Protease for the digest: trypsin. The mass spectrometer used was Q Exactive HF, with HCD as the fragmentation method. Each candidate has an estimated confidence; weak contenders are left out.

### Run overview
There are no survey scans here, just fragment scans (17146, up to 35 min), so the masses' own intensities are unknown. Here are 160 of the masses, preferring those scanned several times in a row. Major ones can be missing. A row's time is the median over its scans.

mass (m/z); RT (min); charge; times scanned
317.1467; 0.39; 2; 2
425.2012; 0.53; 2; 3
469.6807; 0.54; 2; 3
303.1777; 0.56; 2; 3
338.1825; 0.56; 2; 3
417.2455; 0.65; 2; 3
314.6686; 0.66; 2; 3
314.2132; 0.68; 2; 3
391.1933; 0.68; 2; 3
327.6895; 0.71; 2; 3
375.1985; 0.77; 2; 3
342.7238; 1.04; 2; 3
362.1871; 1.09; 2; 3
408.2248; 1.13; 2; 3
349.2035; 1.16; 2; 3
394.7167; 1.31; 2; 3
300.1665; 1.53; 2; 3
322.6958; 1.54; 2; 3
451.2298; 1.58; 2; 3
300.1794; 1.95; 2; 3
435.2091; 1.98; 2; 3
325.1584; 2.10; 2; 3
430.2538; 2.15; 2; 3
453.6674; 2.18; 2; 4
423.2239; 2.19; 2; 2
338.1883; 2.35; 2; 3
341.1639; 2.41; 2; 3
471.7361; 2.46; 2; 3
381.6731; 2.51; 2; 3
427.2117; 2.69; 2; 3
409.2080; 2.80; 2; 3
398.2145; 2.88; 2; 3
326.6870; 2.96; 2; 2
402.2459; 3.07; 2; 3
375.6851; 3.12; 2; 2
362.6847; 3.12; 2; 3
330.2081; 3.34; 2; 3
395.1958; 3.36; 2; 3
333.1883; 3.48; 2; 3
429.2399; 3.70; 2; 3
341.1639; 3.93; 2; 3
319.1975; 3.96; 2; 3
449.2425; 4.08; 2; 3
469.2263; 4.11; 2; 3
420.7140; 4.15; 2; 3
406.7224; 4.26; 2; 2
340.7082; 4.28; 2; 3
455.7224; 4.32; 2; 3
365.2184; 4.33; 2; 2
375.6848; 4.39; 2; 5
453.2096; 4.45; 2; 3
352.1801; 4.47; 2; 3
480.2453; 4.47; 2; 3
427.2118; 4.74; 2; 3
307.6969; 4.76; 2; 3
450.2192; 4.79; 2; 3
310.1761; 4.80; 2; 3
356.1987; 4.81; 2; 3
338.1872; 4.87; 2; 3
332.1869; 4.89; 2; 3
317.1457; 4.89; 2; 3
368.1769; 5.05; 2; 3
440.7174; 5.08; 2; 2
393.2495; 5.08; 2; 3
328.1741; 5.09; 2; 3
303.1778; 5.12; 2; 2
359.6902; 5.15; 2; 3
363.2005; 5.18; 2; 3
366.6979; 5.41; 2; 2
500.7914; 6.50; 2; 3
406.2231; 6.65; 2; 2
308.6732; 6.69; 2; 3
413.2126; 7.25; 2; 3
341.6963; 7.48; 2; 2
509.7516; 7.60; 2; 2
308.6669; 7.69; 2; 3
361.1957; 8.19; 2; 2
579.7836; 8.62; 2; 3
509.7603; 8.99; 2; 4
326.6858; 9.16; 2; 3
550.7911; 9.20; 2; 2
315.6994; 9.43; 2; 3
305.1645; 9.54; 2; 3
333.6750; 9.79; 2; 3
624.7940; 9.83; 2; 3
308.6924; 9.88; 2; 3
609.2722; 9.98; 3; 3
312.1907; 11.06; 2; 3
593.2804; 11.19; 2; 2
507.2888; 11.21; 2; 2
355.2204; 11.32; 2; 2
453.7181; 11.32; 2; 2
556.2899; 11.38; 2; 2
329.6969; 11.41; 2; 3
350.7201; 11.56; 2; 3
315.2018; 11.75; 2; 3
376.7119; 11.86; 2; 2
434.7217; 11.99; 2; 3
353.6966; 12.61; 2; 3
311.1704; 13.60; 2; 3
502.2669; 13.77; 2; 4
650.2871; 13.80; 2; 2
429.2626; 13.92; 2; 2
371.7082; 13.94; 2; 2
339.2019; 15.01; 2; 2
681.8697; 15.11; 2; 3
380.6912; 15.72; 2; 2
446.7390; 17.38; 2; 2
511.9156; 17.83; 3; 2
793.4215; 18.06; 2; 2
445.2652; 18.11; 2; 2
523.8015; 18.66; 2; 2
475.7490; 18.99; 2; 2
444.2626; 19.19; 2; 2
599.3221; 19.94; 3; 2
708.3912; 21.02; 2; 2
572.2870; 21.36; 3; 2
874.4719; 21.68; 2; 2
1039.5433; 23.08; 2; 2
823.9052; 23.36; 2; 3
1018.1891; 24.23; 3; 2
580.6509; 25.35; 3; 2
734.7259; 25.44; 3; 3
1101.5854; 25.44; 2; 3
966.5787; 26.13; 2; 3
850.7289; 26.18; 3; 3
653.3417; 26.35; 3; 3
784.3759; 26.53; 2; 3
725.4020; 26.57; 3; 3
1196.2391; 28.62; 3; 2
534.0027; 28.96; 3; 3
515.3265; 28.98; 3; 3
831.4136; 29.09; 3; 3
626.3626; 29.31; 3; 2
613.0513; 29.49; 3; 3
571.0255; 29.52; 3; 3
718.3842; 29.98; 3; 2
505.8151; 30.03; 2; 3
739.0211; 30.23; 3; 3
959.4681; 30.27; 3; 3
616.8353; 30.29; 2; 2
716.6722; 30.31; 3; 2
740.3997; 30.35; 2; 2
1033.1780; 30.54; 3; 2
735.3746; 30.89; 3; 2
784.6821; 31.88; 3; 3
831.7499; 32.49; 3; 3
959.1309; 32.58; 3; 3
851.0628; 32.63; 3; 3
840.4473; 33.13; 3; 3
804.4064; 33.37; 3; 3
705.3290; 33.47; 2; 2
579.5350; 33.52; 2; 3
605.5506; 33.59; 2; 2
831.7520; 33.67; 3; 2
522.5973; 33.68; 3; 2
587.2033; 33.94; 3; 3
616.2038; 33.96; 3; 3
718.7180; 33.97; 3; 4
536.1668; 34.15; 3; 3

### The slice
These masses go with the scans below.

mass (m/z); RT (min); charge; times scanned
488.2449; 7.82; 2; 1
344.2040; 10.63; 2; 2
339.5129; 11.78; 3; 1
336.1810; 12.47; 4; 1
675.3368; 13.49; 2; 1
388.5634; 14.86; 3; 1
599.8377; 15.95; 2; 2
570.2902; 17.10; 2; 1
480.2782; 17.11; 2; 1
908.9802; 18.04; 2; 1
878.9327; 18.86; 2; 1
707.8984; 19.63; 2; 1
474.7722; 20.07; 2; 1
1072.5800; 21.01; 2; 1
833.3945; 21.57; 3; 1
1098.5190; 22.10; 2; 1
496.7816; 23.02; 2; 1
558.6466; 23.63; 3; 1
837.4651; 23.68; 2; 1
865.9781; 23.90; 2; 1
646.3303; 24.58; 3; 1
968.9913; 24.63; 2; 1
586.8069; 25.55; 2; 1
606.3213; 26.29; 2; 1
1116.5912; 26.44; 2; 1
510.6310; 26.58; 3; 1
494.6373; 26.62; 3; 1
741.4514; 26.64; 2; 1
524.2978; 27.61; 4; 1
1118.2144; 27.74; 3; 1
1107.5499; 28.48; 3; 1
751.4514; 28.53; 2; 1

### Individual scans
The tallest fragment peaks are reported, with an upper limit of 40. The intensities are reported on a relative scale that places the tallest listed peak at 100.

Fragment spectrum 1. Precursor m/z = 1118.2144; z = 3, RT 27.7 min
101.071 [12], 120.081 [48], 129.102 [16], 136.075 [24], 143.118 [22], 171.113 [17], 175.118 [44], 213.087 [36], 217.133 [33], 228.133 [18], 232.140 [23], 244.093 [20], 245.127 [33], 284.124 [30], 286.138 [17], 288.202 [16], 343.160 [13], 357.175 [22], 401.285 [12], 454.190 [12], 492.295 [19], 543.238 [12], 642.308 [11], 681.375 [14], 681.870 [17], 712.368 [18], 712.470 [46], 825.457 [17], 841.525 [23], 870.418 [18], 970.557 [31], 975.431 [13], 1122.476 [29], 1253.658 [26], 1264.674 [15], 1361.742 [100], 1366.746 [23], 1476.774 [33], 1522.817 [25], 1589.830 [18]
Match: GINESDM[+15.9949]VLM[+15.9949]PDASTAVLDPFFEEPTLIIR 0.90
Ions assigned: 175.118: y1, 288.202: y2, 401.285: y3, 712.470: y6, 841.525: y7, 970.557: y8, 1264.674: y10, 1361.742: y11, 681.375: y11 2+, 1476.774: y12, 1589.830: y13, 171.113: b2, 975.431: b9, 1122.476: b10, 143.118: a2, 213.087: internal PD, 217.133: internal PF-CO, 228.133: internal IN, 244.093: internal NE, 245.127: internal PF, 284.124: internal PDA, 357.175: internal INE, 543.238: internal PDASTA, 120.081: imm. F

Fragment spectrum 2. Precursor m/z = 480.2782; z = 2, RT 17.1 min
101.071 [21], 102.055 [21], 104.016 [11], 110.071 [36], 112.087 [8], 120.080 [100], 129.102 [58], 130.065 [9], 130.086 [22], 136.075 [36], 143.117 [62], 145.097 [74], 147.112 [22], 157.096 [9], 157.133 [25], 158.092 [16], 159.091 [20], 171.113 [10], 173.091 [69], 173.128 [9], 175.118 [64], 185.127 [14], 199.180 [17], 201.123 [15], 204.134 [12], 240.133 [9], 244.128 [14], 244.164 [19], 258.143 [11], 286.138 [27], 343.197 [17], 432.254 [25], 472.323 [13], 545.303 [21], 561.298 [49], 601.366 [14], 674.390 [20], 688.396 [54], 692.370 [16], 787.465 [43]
Match: TAVSELLAR 0.99
Ions assigned: 175.118: y1, 472.323: y4, 601.366: y5, 688.396: y6, 787.465: y7, 173.091: b2, 158.092: y1-NH3, 145.097: a2, 244.164: a3, 240.133: internal AVS-H2O, 258.143: internal AVS, 102.055: imm. E, 112.087: imm. R-NH3

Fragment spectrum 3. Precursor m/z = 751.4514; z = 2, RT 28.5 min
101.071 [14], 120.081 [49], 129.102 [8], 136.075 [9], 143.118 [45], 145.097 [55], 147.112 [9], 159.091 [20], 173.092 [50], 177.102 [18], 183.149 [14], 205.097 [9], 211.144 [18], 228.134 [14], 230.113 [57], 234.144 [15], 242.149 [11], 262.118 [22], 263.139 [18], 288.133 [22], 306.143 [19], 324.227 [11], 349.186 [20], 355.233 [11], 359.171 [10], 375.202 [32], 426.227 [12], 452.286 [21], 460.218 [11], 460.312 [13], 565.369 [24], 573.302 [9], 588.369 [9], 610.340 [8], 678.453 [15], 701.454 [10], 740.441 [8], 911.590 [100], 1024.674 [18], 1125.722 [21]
Match: TAGFTLPLLQLLSK 0.99
Ions assigned: 147.112: y1, 234.144: y2, 460.312: y4, 588.369: y5, 701.454: y6, 911.590: y8, 1024.674: y9, 1125.722: y10, 173.092: b2, 230.113: b3, 129.102: y1-H2O, 359.171: b4-H2O, 460.218: b5-H2O, 573.302: b6-H2O, 145.097: a2, 177.102: internal GF-CO, 183.149: internal LP-CO, 205.097: internal GF, 211.144: internal LP, 242.149: internal LQ, 288.133: internal GFT-H2O, 306.143: internal GFT, 324.227: internal LPL, 355.233: internal LLQ, 452.286: internal PLLQ, 565.369: internal PLLQL, 678.453: internal PLLQLL, 101.071: imm. Q, 120.081: imm. F

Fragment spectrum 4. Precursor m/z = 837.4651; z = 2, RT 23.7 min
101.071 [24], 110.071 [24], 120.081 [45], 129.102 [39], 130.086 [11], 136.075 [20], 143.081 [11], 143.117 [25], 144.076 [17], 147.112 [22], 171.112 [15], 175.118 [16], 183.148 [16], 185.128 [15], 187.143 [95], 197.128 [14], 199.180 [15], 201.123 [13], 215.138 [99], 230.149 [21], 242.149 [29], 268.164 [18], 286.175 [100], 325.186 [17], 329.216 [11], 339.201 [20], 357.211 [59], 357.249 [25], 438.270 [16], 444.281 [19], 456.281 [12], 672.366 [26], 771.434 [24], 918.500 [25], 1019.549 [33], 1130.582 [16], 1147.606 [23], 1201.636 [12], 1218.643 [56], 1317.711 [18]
Match: TLAAVAQTFVNNSPLK 0.99
Ions assigned: 147.112: y1, 357.249: y3, 444.281: y4, 672.366: y6, 771.434: y7, 918.500: y8, 1019.549: y9, 1147.606: y10, 1218.643: y11, 1317.711: y12, 215.138: b2, 286.175: b3, 357.211: b4, 456.281: b5, 129.102: y1-H2O, 130.086: y1-NH3, 1130.582: y10-NH3, 197.128: b2-H2O, 268.164: b3-H2O, 339.201: b4-H2O, 438.270: b5-H2O, 187.143: a2, 329.216: a4, 143.081: internal AA, 143.117: internal AV-CO, 171.112: internal AV, 185.128: internal LA, 242.149: internal AAV, 101.071: imm. Q, 120.081: imm. F

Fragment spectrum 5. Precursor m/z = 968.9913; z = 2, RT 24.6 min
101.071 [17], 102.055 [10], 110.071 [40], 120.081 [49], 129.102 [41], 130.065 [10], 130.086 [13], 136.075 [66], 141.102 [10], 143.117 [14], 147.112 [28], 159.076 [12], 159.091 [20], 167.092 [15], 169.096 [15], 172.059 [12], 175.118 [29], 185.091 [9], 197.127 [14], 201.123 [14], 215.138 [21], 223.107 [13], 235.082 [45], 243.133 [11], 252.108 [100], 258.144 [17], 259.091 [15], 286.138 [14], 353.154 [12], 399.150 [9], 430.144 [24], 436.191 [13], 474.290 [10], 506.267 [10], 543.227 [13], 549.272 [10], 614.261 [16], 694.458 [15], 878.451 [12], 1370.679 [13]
Match: NHTTIFSEWYALDLVK 0.90
Ions assigned: 147.112: y1, 474.290: y4, 252.108: b2, 353.154: b3, 129.102: y1-H2O, 130.086: y1-NH3, 235.082: b2-NH3, 436.191: b4-H2O, 549.272: b5-H2O, 197.127: internal TI-H2O, 215.138: internal TI, 102.055: imm. E, 110.071: imm. H, 120.081: imm. F, 136.075: imm. Y, 159.091: imm. W

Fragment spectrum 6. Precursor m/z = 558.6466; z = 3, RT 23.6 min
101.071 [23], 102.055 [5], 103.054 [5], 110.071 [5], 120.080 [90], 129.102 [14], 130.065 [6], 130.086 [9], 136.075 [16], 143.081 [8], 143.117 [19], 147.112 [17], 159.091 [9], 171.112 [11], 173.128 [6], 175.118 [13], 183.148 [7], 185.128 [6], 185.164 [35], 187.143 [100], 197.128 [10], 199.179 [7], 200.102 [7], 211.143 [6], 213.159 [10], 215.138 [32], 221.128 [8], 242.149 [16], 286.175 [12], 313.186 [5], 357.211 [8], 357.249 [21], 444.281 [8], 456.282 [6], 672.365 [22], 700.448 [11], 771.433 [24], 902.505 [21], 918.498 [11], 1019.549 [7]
Same neutral mass as scan 4, at another charge and at about the same time. Shared peaks include scan 4's b5, y1, y3, y4, y6, y7, y8 and y9.
Match: TLAAVAQTFVNNSPLK 0.99
Ions assigned: 147.112: y1, 357.249: y3, 444.281: y4, 672.365: y6, 771.433: y7, 918.498: y8, 1019.549: y9, 215.138: b2, 286.175: b3, 357.211: b4, 456.282: b5, 129.102: y1-H2O, 130.086: y1-NH3, 197.128: b2-H2O, 187.143: a2, 143.081: internal AA, 143.117: internal AV-CO, 171.112: internal AV, 183.148: internal PL-CO, 185.128: internal LA, 200.102: internal AQ, 211.143: internal PL, 242.149: internal AAV, 313.186: internal AAVA, 101.071: imm. Q, 120.080: imm. F

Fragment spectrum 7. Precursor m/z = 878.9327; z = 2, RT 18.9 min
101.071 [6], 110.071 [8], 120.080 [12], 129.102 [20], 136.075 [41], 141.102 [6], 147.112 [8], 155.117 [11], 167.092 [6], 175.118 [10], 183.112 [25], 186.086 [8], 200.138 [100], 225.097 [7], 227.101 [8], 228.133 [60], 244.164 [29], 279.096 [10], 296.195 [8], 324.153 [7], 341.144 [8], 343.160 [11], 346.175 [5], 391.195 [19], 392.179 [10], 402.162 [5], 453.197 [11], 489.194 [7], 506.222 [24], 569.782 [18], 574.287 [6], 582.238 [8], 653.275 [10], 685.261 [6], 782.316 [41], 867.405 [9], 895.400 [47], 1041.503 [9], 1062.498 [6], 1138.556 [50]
Match: NLYDLPPEEEAEIPK 0.99
Ions assigned: 147.112: y1, 244.164: y2, 1041.503: y9, 1138.556: y10, 569.782: y10 2+, 228.133: b2, 391.195: b3, 506.222: b4, 129.102: y1-H2O, 489.194: b4-NH3, 200.138: a2, 227.101: internal PE, 279.096: internal YD, 324.153: internal PPE, 392.179: internal LYD, 453.197: internal PPEE, 582.238: internal PPEEE, 653.275: internal PPEEEA, 685.261: internal PEEEAE, 136.075: imm. Y

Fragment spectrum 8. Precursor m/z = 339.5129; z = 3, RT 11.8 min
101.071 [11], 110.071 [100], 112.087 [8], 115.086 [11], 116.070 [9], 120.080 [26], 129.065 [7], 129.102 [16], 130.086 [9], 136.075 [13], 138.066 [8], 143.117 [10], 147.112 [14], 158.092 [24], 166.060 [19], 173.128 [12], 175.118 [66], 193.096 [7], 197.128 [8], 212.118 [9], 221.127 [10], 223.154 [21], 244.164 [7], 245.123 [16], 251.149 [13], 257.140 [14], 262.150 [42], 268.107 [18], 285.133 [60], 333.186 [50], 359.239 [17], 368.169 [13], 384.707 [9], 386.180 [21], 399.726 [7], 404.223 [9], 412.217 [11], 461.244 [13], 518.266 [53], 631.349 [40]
Match: TFHIGGAASR 0.99
Ions assigned: 175.118: y1, 262.150: y2, 333.186: y3, 404.223: y4, 461.244: y5, 518.266: y6, 631.349: y7, 384.707: y8 2+, 386.180: b3, 158.092: y1-NH3, 245.123: y2-NH3, 368.169: b3-H2O, 221.127: a2, 101.071: internal GA-CO, 129.065: internal GA, 223.154: internal HI-CO, 251.149: internal HI, 257.140: internal FH-CO, 285.133: internal FH, 110.071: imm. H, 112.087: imm. R-NH3, 120.080: imm. F

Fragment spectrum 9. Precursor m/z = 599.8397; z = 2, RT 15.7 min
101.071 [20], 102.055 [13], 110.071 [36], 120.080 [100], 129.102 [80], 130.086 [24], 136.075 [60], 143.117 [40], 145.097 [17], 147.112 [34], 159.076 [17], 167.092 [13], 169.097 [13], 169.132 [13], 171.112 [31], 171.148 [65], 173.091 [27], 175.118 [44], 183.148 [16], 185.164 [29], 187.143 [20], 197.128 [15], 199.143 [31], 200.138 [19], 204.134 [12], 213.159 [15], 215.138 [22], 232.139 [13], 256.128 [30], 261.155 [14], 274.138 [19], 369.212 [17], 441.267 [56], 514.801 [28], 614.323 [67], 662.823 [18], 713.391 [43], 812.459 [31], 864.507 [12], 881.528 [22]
Match: TATLVVPVGEGR 0.99
Ions assigned: 175.118: y1, 232.139: y2, 614.323: y6, 713.391: y7, 812.459: y8, 173.091: b2, 274.138: b3, 256.128: b3-H2O, 369.212: b4-H2O, 145.097: a2, 102.055: imm. E

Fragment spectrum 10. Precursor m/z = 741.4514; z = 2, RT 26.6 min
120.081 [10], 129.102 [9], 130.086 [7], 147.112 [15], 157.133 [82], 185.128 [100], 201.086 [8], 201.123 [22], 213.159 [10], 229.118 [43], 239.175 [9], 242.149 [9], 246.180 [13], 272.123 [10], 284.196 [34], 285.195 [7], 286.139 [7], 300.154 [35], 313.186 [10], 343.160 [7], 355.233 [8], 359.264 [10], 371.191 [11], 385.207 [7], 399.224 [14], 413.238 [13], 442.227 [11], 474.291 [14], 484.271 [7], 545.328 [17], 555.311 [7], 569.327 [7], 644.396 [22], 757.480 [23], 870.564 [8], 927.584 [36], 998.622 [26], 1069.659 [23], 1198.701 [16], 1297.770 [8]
Match: AIVEAAGLLVADIVK 0.99
Ions assigned: 147.112: y1, 246.180: y2, 359.264: y3, 474.291: y4, 545.328: y5, 644.396: y6, 757.480: y7, 870.564: y8, 927.584: y9, 998.622: y10, 1069.659: y11, 1198.701: y12, 1297.770: y13, 185.128: b2, 284.196: b3, 413.238: b4, 484.271: b5, 555.311: b6, 129.102: y1-H2O, 130.086: y1-NH3, 157.133: a2, 201.086: internal EA, 201.123: internal VE-CO, 213.159: internal IV, 229.118: internal VE, 242.149: internal AGL, 272.123: internal EAA, 286.139: internal VAD, 300.154: internal VEA, 313.186: internal AAGL, 355.233: internal AGLL, 371.191: internal VEAA, 399.224: internal LVAD

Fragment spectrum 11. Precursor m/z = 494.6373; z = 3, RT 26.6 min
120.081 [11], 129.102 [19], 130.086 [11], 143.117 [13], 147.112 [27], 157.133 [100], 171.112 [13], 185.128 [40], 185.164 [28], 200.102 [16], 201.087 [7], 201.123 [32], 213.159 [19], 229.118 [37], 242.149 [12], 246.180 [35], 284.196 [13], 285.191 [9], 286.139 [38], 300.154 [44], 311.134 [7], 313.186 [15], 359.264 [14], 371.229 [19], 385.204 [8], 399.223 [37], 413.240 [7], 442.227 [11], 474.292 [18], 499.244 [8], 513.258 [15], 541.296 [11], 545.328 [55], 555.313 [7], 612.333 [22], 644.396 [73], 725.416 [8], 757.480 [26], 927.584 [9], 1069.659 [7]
The same neutral mass as scan 10, at another charge and at about the same time. Recurring here: scan 10's y2, y3, y4, y5, y6, y7, y9 and y11.
Match: AIVEAAGLLVADIVK 0.99
Ions assigned: 147.112: y1, 246.180: y2, 359.264: y3, 474.292: y4, 545.328: y5, 644.396: y6, 757.480: y7, 927.584: y9, 1069.659: y11, 185.128: b2, 284.196: b3, 413.240: b4, 555.313: b6, 612.333: b7, 725.416: b8, 129.102: y1-H2O, 130.086: y1-NH3, 157.133: a2, 143.117: internal GL-CO, 171.112: internal GL, 185.164: internal IV-CO, 200.102: internal AAG, 201.087: internal EA, 201.123: internal VE-CO, 213.159: internal IV, 229.118: internal VE, 242.149: internal AGL, 286.139: internal VAD, 300.154: internal VEA, 313.186: internal AAGL, 399.223: internal LVAD

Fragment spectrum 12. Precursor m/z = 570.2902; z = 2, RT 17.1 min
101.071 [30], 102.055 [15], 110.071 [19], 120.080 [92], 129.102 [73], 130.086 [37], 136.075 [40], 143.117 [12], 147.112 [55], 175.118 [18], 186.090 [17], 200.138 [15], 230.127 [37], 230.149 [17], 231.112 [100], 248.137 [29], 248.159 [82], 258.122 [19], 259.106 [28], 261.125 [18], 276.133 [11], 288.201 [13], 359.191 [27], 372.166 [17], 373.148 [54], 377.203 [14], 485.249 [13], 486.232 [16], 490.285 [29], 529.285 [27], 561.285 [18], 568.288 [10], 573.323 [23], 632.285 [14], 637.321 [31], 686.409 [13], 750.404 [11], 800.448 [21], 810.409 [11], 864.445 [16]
Match: QFNLM[+15.9949]LETK 0.99
Ions assigned: 147.112: y1, 248.159: y2, 377.203: y3, 490.285: y4, 637.321: y5, 750.404: y6, 864.445: y7, 276.133: b2, 129.102: y1-H2O, 130.086: y1-NH3, 230.149: y2-H2O, 359.191: y3-H2O, 573.323: y5-CH4SO, 686.409: y6-CH4SO, 800.448: y7-CH4SO, 258.122: b2-H2O, 259.106: b2-NH3, 372.166: b3-H2O, 373.148: b3-NH3, 485.249: b4-H2O, 486.232: b4-NH3, 632.285: b5-H2O, 101.071: a1, 248.137: a2, 561.285: prec-H2O 2+, 261.125: internal LM[+15.9949], 102.055: imm. E, 120.080: imm. F

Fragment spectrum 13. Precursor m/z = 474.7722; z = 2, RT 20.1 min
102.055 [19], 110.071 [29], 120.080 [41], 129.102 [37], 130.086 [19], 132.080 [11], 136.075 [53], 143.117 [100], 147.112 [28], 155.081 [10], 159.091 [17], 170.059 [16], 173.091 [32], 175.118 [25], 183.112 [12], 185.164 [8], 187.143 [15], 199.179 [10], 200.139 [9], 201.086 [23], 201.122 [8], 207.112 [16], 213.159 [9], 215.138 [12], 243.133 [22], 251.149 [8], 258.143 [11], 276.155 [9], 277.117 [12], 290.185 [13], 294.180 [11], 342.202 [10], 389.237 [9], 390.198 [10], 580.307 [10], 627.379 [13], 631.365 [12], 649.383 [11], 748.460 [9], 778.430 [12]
Match: [+57.0215]-LFELLEK 0.40 / [+57.0215]-IFEILEK 0.40
Ions assigned, taking the likeliest candidate: 147.112: y1, 276.155: y2, 389.237: y3, 631.365: y5, 778.430: y6, 129.102: y1-H2O, 130.086: y1-NH3, 258.143: y2-H2O, 143.117: a1, 290.185: a2, 390.198: internal FEL, 102.055: imm. E, 120.080: imm. F

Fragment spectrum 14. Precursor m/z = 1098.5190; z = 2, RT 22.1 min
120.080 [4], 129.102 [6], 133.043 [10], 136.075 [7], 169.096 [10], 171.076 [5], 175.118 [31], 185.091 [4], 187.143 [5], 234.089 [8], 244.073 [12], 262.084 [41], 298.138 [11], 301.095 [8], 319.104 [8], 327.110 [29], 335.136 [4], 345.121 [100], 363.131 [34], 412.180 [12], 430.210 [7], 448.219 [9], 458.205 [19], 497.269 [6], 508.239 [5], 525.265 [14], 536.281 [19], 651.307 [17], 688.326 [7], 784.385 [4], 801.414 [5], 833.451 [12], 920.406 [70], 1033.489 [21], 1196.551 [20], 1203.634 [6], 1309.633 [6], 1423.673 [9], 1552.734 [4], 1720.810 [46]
Match: C[+57.0215]TTIPAENLYLPGDDFVDR 0.99
Ions assigned: 175.118: y1, 536.281: y4, 651.307: y5, 920.406: y8, 1033.489: y9, 1196.551: y10, 1309.633: y11, 1423.673: y12, 1552.734: y13, 1720.810: y15, 262.084: b2, 363.131: b3, 508.239: y9-H2O 2+, 244.073: b2-H2O, 345.121: b3-H2O, 458.205: b4-H2O, 133.043: a1, 234.089: a2, 335.136: a3, 169.096: internal PA, 298.138: internal PAE, 412.180: internal PAEN, 525.265: internal PAENL, 688.326: internal PAENLY, 120.080: imm. F, 136.075: imm. Y

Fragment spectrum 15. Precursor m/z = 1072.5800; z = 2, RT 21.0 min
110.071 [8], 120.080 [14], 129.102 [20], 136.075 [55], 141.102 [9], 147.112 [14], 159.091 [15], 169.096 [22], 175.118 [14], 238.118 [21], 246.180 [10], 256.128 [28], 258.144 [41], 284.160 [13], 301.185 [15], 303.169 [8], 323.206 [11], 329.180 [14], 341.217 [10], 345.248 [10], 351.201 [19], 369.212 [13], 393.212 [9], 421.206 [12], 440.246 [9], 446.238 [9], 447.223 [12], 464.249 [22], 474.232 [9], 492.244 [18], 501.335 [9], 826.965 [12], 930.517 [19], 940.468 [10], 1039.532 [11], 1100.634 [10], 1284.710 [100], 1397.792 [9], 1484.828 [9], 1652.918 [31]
Match: SGLYAPASLPSGLGTEAAGVVVK 0.99
Ions assigned: 147.112: y1, 246.180: y2, 345.248: y3, 501.335: y5, 930.517: y10, 1100.634: y12, 1284.710: y14, 1397.792: y15, 1484.828: y16, 1652.918: y18, 826.965: y18 2+, 258.144: b3, 421.206: b4, 492.244: b5, 129.102: y1-H2O, 474.232: b5-H2O, 393.212: a4, 464.249: a5, 141.102: internal AP-CO, 169.096: internal AP, 238.118: internal PAS-H2O, 256.128: internal PAS, 329.180: internal GLGT, 369.212: internal PASL, 136.075: imm. Y

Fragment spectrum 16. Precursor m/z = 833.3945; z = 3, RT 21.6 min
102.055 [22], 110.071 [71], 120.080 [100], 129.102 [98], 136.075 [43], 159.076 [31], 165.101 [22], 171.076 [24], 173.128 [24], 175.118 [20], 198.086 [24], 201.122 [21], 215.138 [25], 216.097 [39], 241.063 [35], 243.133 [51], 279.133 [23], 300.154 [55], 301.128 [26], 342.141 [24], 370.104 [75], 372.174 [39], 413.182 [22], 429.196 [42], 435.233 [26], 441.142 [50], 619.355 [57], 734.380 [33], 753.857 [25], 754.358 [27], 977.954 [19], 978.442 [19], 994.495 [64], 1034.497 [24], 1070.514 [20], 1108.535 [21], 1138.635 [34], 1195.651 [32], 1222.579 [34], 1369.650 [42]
Match: GSNTALDAVYHFNNPYDAIRPY 0.99
Ions assigned: 279.133: y2, 435.233: y3, 619.355: y5, 734.380: y6, 994.495: y8, 1108.535: y9, 1222.579: y10, 1369.650: y11, 753.857: y12 2+, 977.954: y16 2+, 1034.497: y17 2+, 342.141: b4-H2O, 198.086: internal NT-H2O, 216.097: internal NT, 300.154: internal ALD, 301.128: internal YH, 110.071: imm. H, 120.080: imm. F, 136.075: imm. Y, 754.358: y12 2+ isotope

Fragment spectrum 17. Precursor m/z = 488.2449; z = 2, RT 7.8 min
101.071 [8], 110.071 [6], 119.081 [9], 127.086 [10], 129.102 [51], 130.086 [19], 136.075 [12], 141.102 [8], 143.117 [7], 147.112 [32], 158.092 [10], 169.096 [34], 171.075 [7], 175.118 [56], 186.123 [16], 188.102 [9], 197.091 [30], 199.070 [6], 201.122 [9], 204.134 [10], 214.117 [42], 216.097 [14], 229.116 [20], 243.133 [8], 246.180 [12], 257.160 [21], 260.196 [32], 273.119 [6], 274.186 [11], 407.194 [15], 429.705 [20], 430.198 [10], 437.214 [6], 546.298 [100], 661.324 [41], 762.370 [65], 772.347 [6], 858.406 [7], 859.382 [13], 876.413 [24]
Match: VNTDGSQVR 0.99
Ions assigned: 175.118: y1, 274.186: y2, 546.298: y5, 661.324: y6, 762.370: y7, 876.413: y8, 214.117: b2, 158.092: y1-NH3, 257.160: y2-NH3, 858.406: y8-H2O, 859.382: y8-NH3, 429.705: y8-H2O 2+, 197.091: b2-NH3, 186.123: a2, 188.102: internal NT-CO, 216.097: internal NT, 273.119: internal GSQ, 101.071: imm. Q

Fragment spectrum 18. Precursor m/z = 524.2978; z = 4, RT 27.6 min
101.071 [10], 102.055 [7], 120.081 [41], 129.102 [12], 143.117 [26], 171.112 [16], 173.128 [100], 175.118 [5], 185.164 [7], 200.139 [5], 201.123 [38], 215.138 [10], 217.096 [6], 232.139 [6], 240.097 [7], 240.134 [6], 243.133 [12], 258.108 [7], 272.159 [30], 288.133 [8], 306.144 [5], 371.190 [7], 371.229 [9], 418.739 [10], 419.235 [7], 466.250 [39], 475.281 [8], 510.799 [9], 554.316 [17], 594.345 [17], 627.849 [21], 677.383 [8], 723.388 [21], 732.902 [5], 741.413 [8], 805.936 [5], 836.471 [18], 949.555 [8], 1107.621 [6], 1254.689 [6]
Match: SLAVLEQVFSALLEKPHGR 0.99
Ions assigned: 175.118: y1, 232.139: y2, 466.250: y4, 594.345: y5, 723.388: y6, 836.471: y7, 418.739: y7 2+, 949.555: y8, 475.281: y8 2+, 510.799: y9 2+, 1107.621: y10, 554.316: y10 2+, 1254.689: y11, 627.849: y11 2+, 677.383: y12 2+, 805.936: y14 2+, 201.123: b2, 272.159: b3, 371.229: b4, 741.413: b7, 732.902: y13-NH3 2+, 173.128: a2, 143.117: internal AV-CO, 171.112: internal AV, 215.138: internal LE-CO, 240.097: internal EQ-H2O, 243.133: internal LE, 258.108: internal EQ, 288.133: internal FSA-H2O, 306.144: internal FSA, 371.190: internal LEQ, 101.071: imm. Q, 102.055: imm. E, 120.081: imm. F

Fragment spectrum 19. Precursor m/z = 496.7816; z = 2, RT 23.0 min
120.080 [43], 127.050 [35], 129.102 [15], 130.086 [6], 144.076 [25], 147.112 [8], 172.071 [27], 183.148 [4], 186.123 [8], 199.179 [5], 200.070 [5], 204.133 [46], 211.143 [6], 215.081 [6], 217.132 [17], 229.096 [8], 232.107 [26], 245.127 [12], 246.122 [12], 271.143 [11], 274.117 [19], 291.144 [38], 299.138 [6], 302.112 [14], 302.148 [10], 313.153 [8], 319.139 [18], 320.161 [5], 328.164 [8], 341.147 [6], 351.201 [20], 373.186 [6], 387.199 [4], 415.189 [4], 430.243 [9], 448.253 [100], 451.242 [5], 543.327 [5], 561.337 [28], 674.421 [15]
Match: [+57.0215]-NFLLPFGK 0.85
Ions assigned: 147.112: y1, 204.133: y2, 351.201: y3, 448.253: y4, 561.337: y5, 674.421: y6, 172.071: b1, 319.139: b2, 129.102: y1-H2O, 130.086: y1-NH3, 186.123: y2-H2O, 430.243: y4-H2O, 302.112: b2-NH3, 144.076: a1, 291.144: a2, 183.148: internal LP-CO, 211.143: internal LP, 217.132: internal PF-CO, 245.127: internal PF, 302.148: internal PFG, 120.080: imm. F

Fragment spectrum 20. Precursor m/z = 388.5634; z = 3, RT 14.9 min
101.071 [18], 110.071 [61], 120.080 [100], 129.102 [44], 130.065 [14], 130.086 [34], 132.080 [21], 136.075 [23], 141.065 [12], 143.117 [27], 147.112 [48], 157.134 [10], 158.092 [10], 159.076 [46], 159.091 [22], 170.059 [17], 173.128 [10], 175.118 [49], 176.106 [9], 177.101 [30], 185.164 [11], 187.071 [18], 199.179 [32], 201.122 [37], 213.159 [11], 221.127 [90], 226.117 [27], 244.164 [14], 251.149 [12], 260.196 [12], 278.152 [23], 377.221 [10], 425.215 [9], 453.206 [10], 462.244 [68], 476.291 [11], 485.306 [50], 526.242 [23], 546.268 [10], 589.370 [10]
Match: LLSDLHPQLK 0.90
Ions assigned: 147.112: y1, 260.196: y2, 485.306: y4, 129.102: y1-H2O, 130.086: y1-NH3, 199.179: a2, 453.206: internal SDLH, 101.071: imm. Q, 110.071: imm. H

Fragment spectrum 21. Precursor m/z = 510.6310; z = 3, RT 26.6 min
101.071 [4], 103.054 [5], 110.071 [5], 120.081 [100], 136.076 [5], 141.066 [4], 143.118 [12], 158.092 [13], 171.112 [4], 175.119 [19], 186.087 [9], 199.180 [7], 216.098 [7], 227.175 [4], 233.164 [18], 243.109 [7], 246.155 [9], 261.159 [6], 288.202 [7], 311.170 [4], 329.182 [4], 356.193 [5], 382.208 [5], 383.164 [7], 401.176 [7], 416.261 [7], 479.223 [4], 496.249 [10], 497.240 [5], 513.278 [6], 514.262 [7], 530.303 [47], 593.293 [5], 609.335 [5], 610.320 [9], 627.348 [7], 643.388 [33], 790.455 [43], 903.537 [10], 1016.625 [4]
Match: NANTLLIFINQIR 0.99
Ions assigned: 175.119: y1, 288.202: y2, 416.261: y3, 530.303: y4, 643.388: y5, 790.455: y6, 903.537: y7, 1016.625: y8, 186.087: b2, 401.176: b4, 514.262: b5, 627.348: b6, 513.278: y4-NH3, 383.164: b4-H2O, 496.249: b5-H2O, 497.240: b5-NH3, 609.335: b6-H2O, 610.320: b6-NH3, 158.092: a2, 199.180: internal LL-CO, 216.098: internal NT, 227.175: internal LL, 233.164: internal IF-CO, 243.109: internal NQ, 261.159: internal IF, 311.170: internal NTL-H2O, 329.182: internal NTL, 356.193: internal INQ, 101.071: imm. Q, 120.081: imm. F

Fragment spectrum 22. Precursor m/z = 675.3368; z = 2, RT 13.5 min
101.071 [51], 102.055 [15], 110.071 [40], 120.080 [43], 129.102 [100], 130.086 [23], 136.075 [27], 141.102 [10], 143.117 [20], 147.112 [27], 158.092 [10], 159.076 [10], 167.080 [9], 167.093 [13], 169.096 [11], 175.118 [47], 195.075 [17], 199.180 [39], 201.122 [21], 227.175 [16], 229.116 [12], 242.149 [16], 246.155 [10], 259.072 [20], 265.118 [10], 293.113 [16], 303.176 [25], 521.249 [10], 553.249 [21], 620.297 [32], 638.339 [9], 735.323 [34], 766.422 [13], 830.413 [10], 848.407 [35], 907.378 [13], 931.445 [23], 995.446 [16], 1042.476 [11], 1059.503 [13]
Match: ILQM[+15.9949]LDSTEQR 0.99
Ions assigned: 175.118: y1, 303.176: y2, 620.297: y5, 735.323: y6, 848.407: y7, 995.446: y8, 227.175: b2, 158.092: y1-NH3, 931.445: y8-CH4SO, 1059.503: y9-CH4SO, 553.249: y9-H2O 2+, 199.180: a2, 101.071: imm. Q, 102.055: imm. E

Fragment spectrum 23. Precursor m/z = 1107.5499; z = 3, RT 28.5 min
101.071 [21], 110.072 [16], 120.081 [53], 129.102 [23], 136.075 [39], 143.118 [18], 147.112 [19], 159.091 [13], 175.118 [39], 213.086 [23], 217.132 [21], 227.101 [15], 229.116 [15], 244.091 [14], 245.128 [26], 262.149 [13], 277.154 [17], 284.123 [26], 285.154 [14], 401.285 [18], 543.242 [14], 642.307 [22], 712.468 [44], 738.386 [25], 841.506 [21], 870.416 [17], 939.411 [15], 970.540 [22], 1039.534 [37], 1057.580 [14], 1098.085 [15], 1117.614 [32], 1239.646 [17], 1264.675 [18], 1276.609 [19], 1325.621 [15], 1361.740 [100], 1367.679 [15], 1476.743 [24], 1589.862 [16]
Against scan 1, this peptide measures about 31.99 Da lighter. Recurring here: scan 1's y3, y6, y7, y8, y10, y11, y12 and y13.
Match: GINESDMVLMPDASTAVLDPFFEEPTLIIR 0.90
Ions assigned: 175.118: y1, 401.285: y3, 712.468: y6, 841.506: y7, 970.540: y8, 1117.614: y9, 1264.675: y10, 1361.740: y11, 1476.743: y12, 1589.862: y13, 285.154: b3, 143.118: a2, 213.086: internal PD, 227.101: internal EP, 229.116: internal LD, 244.091: internal NE, 245.128: internal LM, 284.123: internal PDA, 120.081: imm. F

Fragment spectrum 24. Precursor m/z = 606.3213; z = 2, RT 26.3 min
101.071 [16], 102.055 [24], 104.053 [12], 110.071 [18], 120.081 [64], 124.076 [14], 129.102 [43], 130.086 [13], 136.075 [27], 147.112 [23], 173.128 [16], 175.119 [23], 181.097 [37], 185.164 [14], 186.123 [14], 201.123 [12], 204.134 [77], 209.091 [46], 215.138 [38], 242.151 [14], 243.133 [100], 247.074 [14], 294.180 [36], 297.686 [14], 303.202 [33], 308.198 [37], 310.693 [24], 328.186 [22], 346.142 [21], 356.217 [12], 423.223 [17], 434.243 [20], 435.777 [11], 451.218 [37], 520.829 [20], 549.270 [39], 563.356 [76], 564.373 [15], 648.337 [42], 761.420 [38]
Match: [-17.0265]-QPLELVDMVGK 0.99
Ions assigned: 147.112: y1, 204.134: y2, 303.202: y3, 434.243: y4, 549.270: y5, 648.337: y6, 761.420: y7, 209.091: b2, 451.218: b4, 129.102: y1-H2O, 130.086: y1-NH3, 186.123: y2-H2O, 181.097: a2, 294.180: a3, 423.223: a4, 328.186: internal LVD, 346.142: internal VDM, 356.217: internal LEL, 101.071: imm. Q, 102.055: imm. E, 104.053: imm. M

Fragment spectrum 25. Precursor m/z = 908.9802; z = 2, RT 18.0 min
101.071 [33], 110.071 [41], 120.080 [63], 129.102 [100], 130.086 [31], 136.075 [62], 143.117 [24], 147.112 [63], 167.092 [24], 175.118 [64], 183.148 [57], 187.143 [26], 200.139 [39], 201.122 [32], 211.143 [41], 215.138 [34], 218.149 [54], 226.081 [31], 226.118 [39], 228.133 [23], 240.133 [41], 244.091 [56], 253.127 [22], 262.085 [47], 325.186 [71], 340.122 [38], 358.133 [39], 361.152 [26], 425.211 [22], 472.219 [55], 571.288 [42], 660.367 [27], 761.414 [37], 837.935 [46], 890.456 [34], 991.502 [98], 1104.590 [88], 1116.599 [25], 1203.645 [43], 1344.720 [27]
Match: AAPLNM[+15.9949]VITETGAATAAAK 0.90
Ions assigned: 147.112: y1, 218.149: y2, 660.367: y8, 761.414: y9, 890.456: y10, 991.502: y11, 1104.590: y12, 1203.645: y13, 837.935: y17 2+, 240.133: b3, 129.102: y1-H2O, 130.086: y1-NH3, 200.139: y2-H2O, 201.122: y2-NH3, 325.186: internal PLN, 361.152: internal NM[+15.9949]V, 472.219: internal PLNM[+15.9949], 571.288: internal PLNM[+15.9949]V

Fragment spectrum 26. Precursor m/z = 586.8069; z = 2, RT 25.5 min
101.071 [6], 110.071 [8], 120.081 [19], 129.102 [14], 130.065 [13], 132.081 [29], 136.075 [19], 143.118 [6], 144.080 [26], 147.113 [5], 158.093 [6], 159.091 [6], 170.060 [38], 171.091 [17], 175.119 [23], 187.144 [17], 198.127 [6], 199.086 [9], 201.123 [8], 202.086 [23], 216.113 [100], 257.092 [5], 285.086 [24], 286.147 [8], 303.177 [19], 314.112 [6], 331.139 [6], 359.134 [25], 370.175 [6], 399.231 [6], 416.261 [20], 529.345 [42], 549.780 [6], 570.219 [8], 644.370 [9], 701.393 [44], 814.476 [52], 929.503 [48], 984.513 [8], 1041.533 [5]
Match: [+57.0215]-WDLGDILGAR 0.90
Ions assigned: 175.119: y1, 303.177: y3, 416.261: y4, 529.345: y5, 644.370: y6, 701.393: y7, 814.476: y8, 929.503: y9, 359.134: b2, 158.093: y1-NH3, 286.147: y3-NH3, 399.231: y4-NH3, 216.113: a1, 331.139: a2, 159.091: imm. W

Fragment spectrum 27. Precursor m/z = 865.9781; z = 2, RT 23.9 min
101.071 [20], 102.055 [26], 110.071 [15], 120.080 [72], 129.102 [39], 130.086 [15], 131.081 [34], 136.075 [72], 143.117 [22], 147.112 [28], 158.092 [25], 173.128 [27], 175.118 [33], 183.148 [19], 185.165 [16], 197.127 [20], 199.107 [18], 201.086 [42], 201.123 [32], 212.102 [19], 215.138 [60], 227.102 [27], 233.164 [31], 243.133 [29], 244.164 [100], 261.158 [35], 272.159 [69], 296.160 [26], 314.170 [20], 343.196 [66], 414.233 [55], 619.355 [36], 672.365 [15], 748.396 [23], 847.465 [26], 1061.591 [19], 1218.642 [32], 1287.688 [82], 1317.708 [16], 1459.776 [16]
Match: [+57.0215]-TLAAVAQTFVNNSPLK 0.35
Ions assigned: 147.112: y1, 672.365: y6, 1218.642: y11, 1317.708: y12, 1459.776: y14, 272.159: b2, 343.196: b3, 414.233: b4, 129.102: y1-H2O, 130.086: y1-NH3, 131.081: a1, 244.164: a2, 101.071: imm. Q, 120.080: imm. F

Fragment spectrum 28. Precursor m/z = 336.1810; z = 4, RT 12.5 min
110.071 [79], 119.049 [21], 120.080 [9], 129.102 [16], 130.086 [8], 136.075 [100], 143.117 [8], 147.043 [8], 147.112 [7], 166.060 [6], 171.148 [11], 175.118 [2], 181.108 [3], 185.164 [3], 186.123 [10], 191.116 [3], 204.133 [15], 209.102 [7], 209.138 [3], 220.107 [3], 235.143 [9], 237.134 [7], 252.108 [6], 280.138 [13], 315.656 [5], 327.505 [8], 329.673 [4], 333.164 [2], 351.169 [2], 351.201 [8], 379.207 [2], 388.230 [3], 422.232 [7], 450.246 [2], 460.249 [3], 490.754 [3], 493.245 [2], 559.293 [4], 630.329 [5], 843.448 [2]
Match: YVVHNVAHAFGK 0.99
Ions assigned: 147.112: y1, 204.133: y2, 351.201: y3, 559.293: y5, 630.329: y6, 843.448: y8, 490.754: y9 2+, 327.505: y9 3+, 129.102: y1-H2O, 130.086: y1-NH3, 186.123: y2-H2O, 235.143: a2, 181.108: internal AH-CO, 209.102: internal AH, 209.138: internal VH-CO, 237.134: internal VH, 252.108: internal HN, 280.138: internal AHA, 379.207: internal VAHA, 450.246: internal VVHN, 110.071: imm. H, 120.080: imm. F, 136.075: imm. Y

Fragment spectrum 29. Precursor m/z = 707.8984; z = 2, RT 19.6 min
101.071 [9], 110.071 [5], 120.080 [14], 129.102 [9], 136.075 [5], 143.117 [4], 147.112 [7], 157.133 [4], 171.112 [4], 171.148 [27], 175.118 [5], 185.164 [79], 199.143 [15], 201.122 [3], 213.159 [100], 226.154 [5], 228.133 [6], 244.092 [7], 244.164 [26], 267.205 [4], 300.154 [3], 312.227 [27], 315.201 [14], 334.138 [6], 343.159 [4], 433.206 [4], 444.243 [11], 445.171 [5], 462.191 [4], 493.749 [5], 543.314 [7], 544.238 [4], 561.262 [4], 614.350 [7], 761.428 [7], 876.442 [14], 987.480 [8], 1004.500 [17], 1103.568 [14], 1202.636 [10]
Match: LVVVQDFAVEAPK 0.99
Ions assigned: 147.112: y1, 244.164: y2, 315.201: y3, 444.243: y4, 543.314: y5, 614.350: y6, 876.442: y8, 1004.500: y9, 1103.568: y10, 1202.636: y11, 213.159: b2, 312.227: b3, 129.102: y1-H2O, 226.154: y2-H2O, 987.480: y9-NH3, 493.749: y9-H2O 2+, 185.164: a2, 143.117: internal AV-CO, 171.112: internal AV, 171.148: internal VV-CO, 199.143: internal VV, 228.133: internal VQ, 244.092: internal QD, 300.154: internal AVE, 334.138: internal DFA, 343.159: internal VQD, 433.206: internal DFAV, 101.071: imm. Q, 120.080: imm. F

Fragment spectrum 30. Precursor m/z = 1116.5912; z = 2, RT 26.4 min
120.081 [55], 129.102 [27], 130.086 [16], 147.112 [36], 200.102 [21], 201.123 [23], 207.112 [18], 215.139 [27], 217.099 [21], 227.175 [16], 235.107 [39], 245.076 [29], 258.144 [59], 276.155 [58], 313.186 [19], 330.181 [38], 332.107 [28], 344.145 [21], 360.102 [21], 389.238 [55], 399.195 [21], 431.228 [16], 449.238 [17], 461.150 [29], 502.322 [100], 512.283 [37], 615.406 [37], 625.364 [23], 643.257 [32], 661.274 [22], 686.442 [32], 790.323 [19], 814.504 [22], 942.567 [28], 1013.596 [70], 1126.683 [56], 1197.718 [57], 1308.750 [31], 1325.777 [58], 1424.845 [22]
Match: FSLTDDEVQALAQQAILIEK 0.99
Ions assigned: 147.112: y1, 276.155: y2, 389.238: y3, 502.322: y4, 615.406: y5, 686.442: y6, 814.504: y7, 942.567: y8, 1013.596: y9, 1126.683: y10, 1197.718: y11, 1325.777: y12, 1424.845: y13, 235.107: b2, 449.238: b4, 129.102: y1-H2O, 130.086: y1-NH3, 258.144: y2-H2O, 1308.750: y12-NH3, 217.099: b2-H2O, 330.181: b3-H2O, 431.228: b4-H2O, 790.323: b7-H2O, 207.112: a2, 200.102: internal QA, 201.123: internal SL, 215.139: internal LT, 227.175: internal IL, 245.076: internal DE, 313.186: internal QAL, 332.107: internal TDD, 344.145: internal DEV, 360.102: internal DDE, 399.195: internal AQQA, 461.150: internal TDDE, 120.081: imm. F

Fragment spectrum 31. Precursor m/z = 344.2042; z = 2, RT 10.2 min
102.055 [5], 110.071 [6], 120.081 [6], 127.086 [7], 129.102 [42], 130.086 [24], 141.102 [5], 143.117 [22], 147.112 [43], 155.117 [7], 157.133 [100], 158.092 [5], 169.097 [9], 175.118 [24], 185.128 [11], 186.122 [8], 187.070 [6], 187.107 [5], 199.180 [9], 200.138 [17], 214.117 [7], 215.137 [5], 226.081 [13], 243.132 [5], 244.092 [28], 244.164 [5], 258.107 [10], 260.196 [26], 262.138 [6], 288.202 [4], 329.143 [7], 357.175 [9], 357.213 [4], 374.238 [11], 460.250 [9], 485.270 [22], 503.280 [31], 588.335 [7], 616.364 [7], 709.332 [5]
Match: VDAAALK 0.75 / VDAALAK 0.10
Ions assigned, taking the likeliest candidate: 147.112: y1, 260.196: y2, 588.335: y6, 357.175: b4, 129.102: y1-H2O, 130.086: y1-NH3, 187.107: a2

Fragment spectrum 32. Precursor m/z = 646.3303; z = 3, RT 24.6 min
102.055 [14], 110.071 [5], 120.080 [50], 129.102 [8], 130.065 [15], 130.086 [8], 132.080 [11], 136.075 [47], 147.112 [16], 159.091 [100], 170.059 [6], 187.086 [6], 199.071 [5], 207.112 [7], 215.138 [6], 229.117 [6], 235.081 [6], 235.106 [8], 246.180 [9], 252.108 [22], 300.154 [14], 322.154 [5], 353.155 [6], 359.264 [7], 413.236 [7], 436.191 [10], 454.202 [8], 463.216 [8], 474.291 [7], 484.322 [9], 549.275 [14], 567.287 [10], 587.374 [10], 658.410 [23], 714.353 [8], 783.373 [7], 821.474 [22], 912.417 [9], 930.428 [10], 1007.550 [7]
The same neutral mass as scan 5, at another charge and at about the same time. Recurring here: that scan's b2, b3, y1 and y4.
Match: NHTTIFSEWYALDLVK 0.99
Ions assigned: 147.112: y1, 246.180: y2, 359.264: y3, 474.291: y4, 587.374: y5, 658.410: y6, 821.474: y7, 1007.550: y8, 252.108: b2, 353.155: b3, 454.202: b4, 567.287: b5, 714.353: b6, 930.428: b8, 129.102: y1-H2O, 130.086: y1-NH3, 235.081: b2-NH3, 436.191: b4-H2O, 549.275: b5-H2O, 783.373: b7-H2O, 912.417: b8-H2O, 207.112: internal FS-CO, 215.138: internal TI, 229.117: internal LD, 235.106: internal FS, 300.154: internal ALD, 413.236: internal ALDL, 463.216: internal YALD, 102.055: imm. E, 110.071: imm. H, 120.080: imm. F, 136.075: imm. Y, 159.091: imm. W

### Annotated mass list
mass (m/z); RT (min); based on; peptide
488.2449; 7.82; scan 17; VNTDGSQVR
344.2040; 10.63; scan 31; VDAAALK (uncertain)
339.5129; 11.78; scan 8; TFHIGGAASR
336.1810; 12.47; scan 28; YVVHNVAHAFGK
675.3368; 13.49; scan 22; ILQM[+15.9949]LDSTEQR
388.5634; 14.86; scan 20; LLSDLHPQLK
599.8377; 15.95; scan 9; TATLVVPVGEGR
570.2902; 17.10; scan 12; QFNLM[+15.9949]LETK
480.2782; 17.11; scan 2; TAVSELLAR
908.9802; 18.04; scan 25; AAPLNM[+15.9949]VITETGAATAAAK
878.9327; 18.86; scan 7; NLYDLPPEEEAEIPK
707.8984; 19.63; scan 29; LVVVQDFAVEAPK
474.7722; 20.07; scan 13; [+57.0215]-LFELLEK (I or L uncertain)
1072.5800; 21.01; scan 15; SGLYAPASLPSGLGTEAAGVVVK
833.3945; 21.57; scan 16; GSNTALDAVYHFNNPYDAIRPY
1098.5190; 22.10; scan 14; C[+57.0215]TTIPAENLYLPGDDFVDR
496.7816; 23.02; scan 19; [+57.0215]-NFLLPFGK
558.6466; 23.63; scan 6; TLAAVAQTFVNNSPLK
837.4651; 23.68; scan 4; TLAAVAQTFVNNSPLK
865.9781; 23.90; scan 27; [+57.0215]-TLAAVAQTFVNNSPLK (only a guess)
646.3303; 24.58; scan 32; NHTTIFSEWYALDLVK
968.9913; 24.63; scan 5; NHTTIFSEWYALDLVK
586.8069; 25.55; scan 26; [+57.0215]-WDLGDILGAR
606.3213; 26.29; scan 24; [-17.0265]-QPLELVDMVGK
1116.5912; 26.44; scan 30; FSLTDDEVQALAQQAILIEK
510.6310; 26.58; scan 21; NANTLLIFINQIR
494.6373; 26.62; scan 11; AIVEAAGLLVADIVK
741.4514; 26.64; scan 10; AIVEAAGLLVADIVK
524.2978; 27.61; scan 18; SLAVLEQVFSALLEKPHGR
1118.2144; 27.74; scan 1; GINESDM[+15.9949]VLM[+15.9949]PDASTAVLDPFFEEPTLIIR
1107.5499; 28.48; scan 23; GINESDMVLMPDASTAVLDPFFEEPTLIIR
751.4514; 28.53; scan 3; TAGFTLPLLQLLSK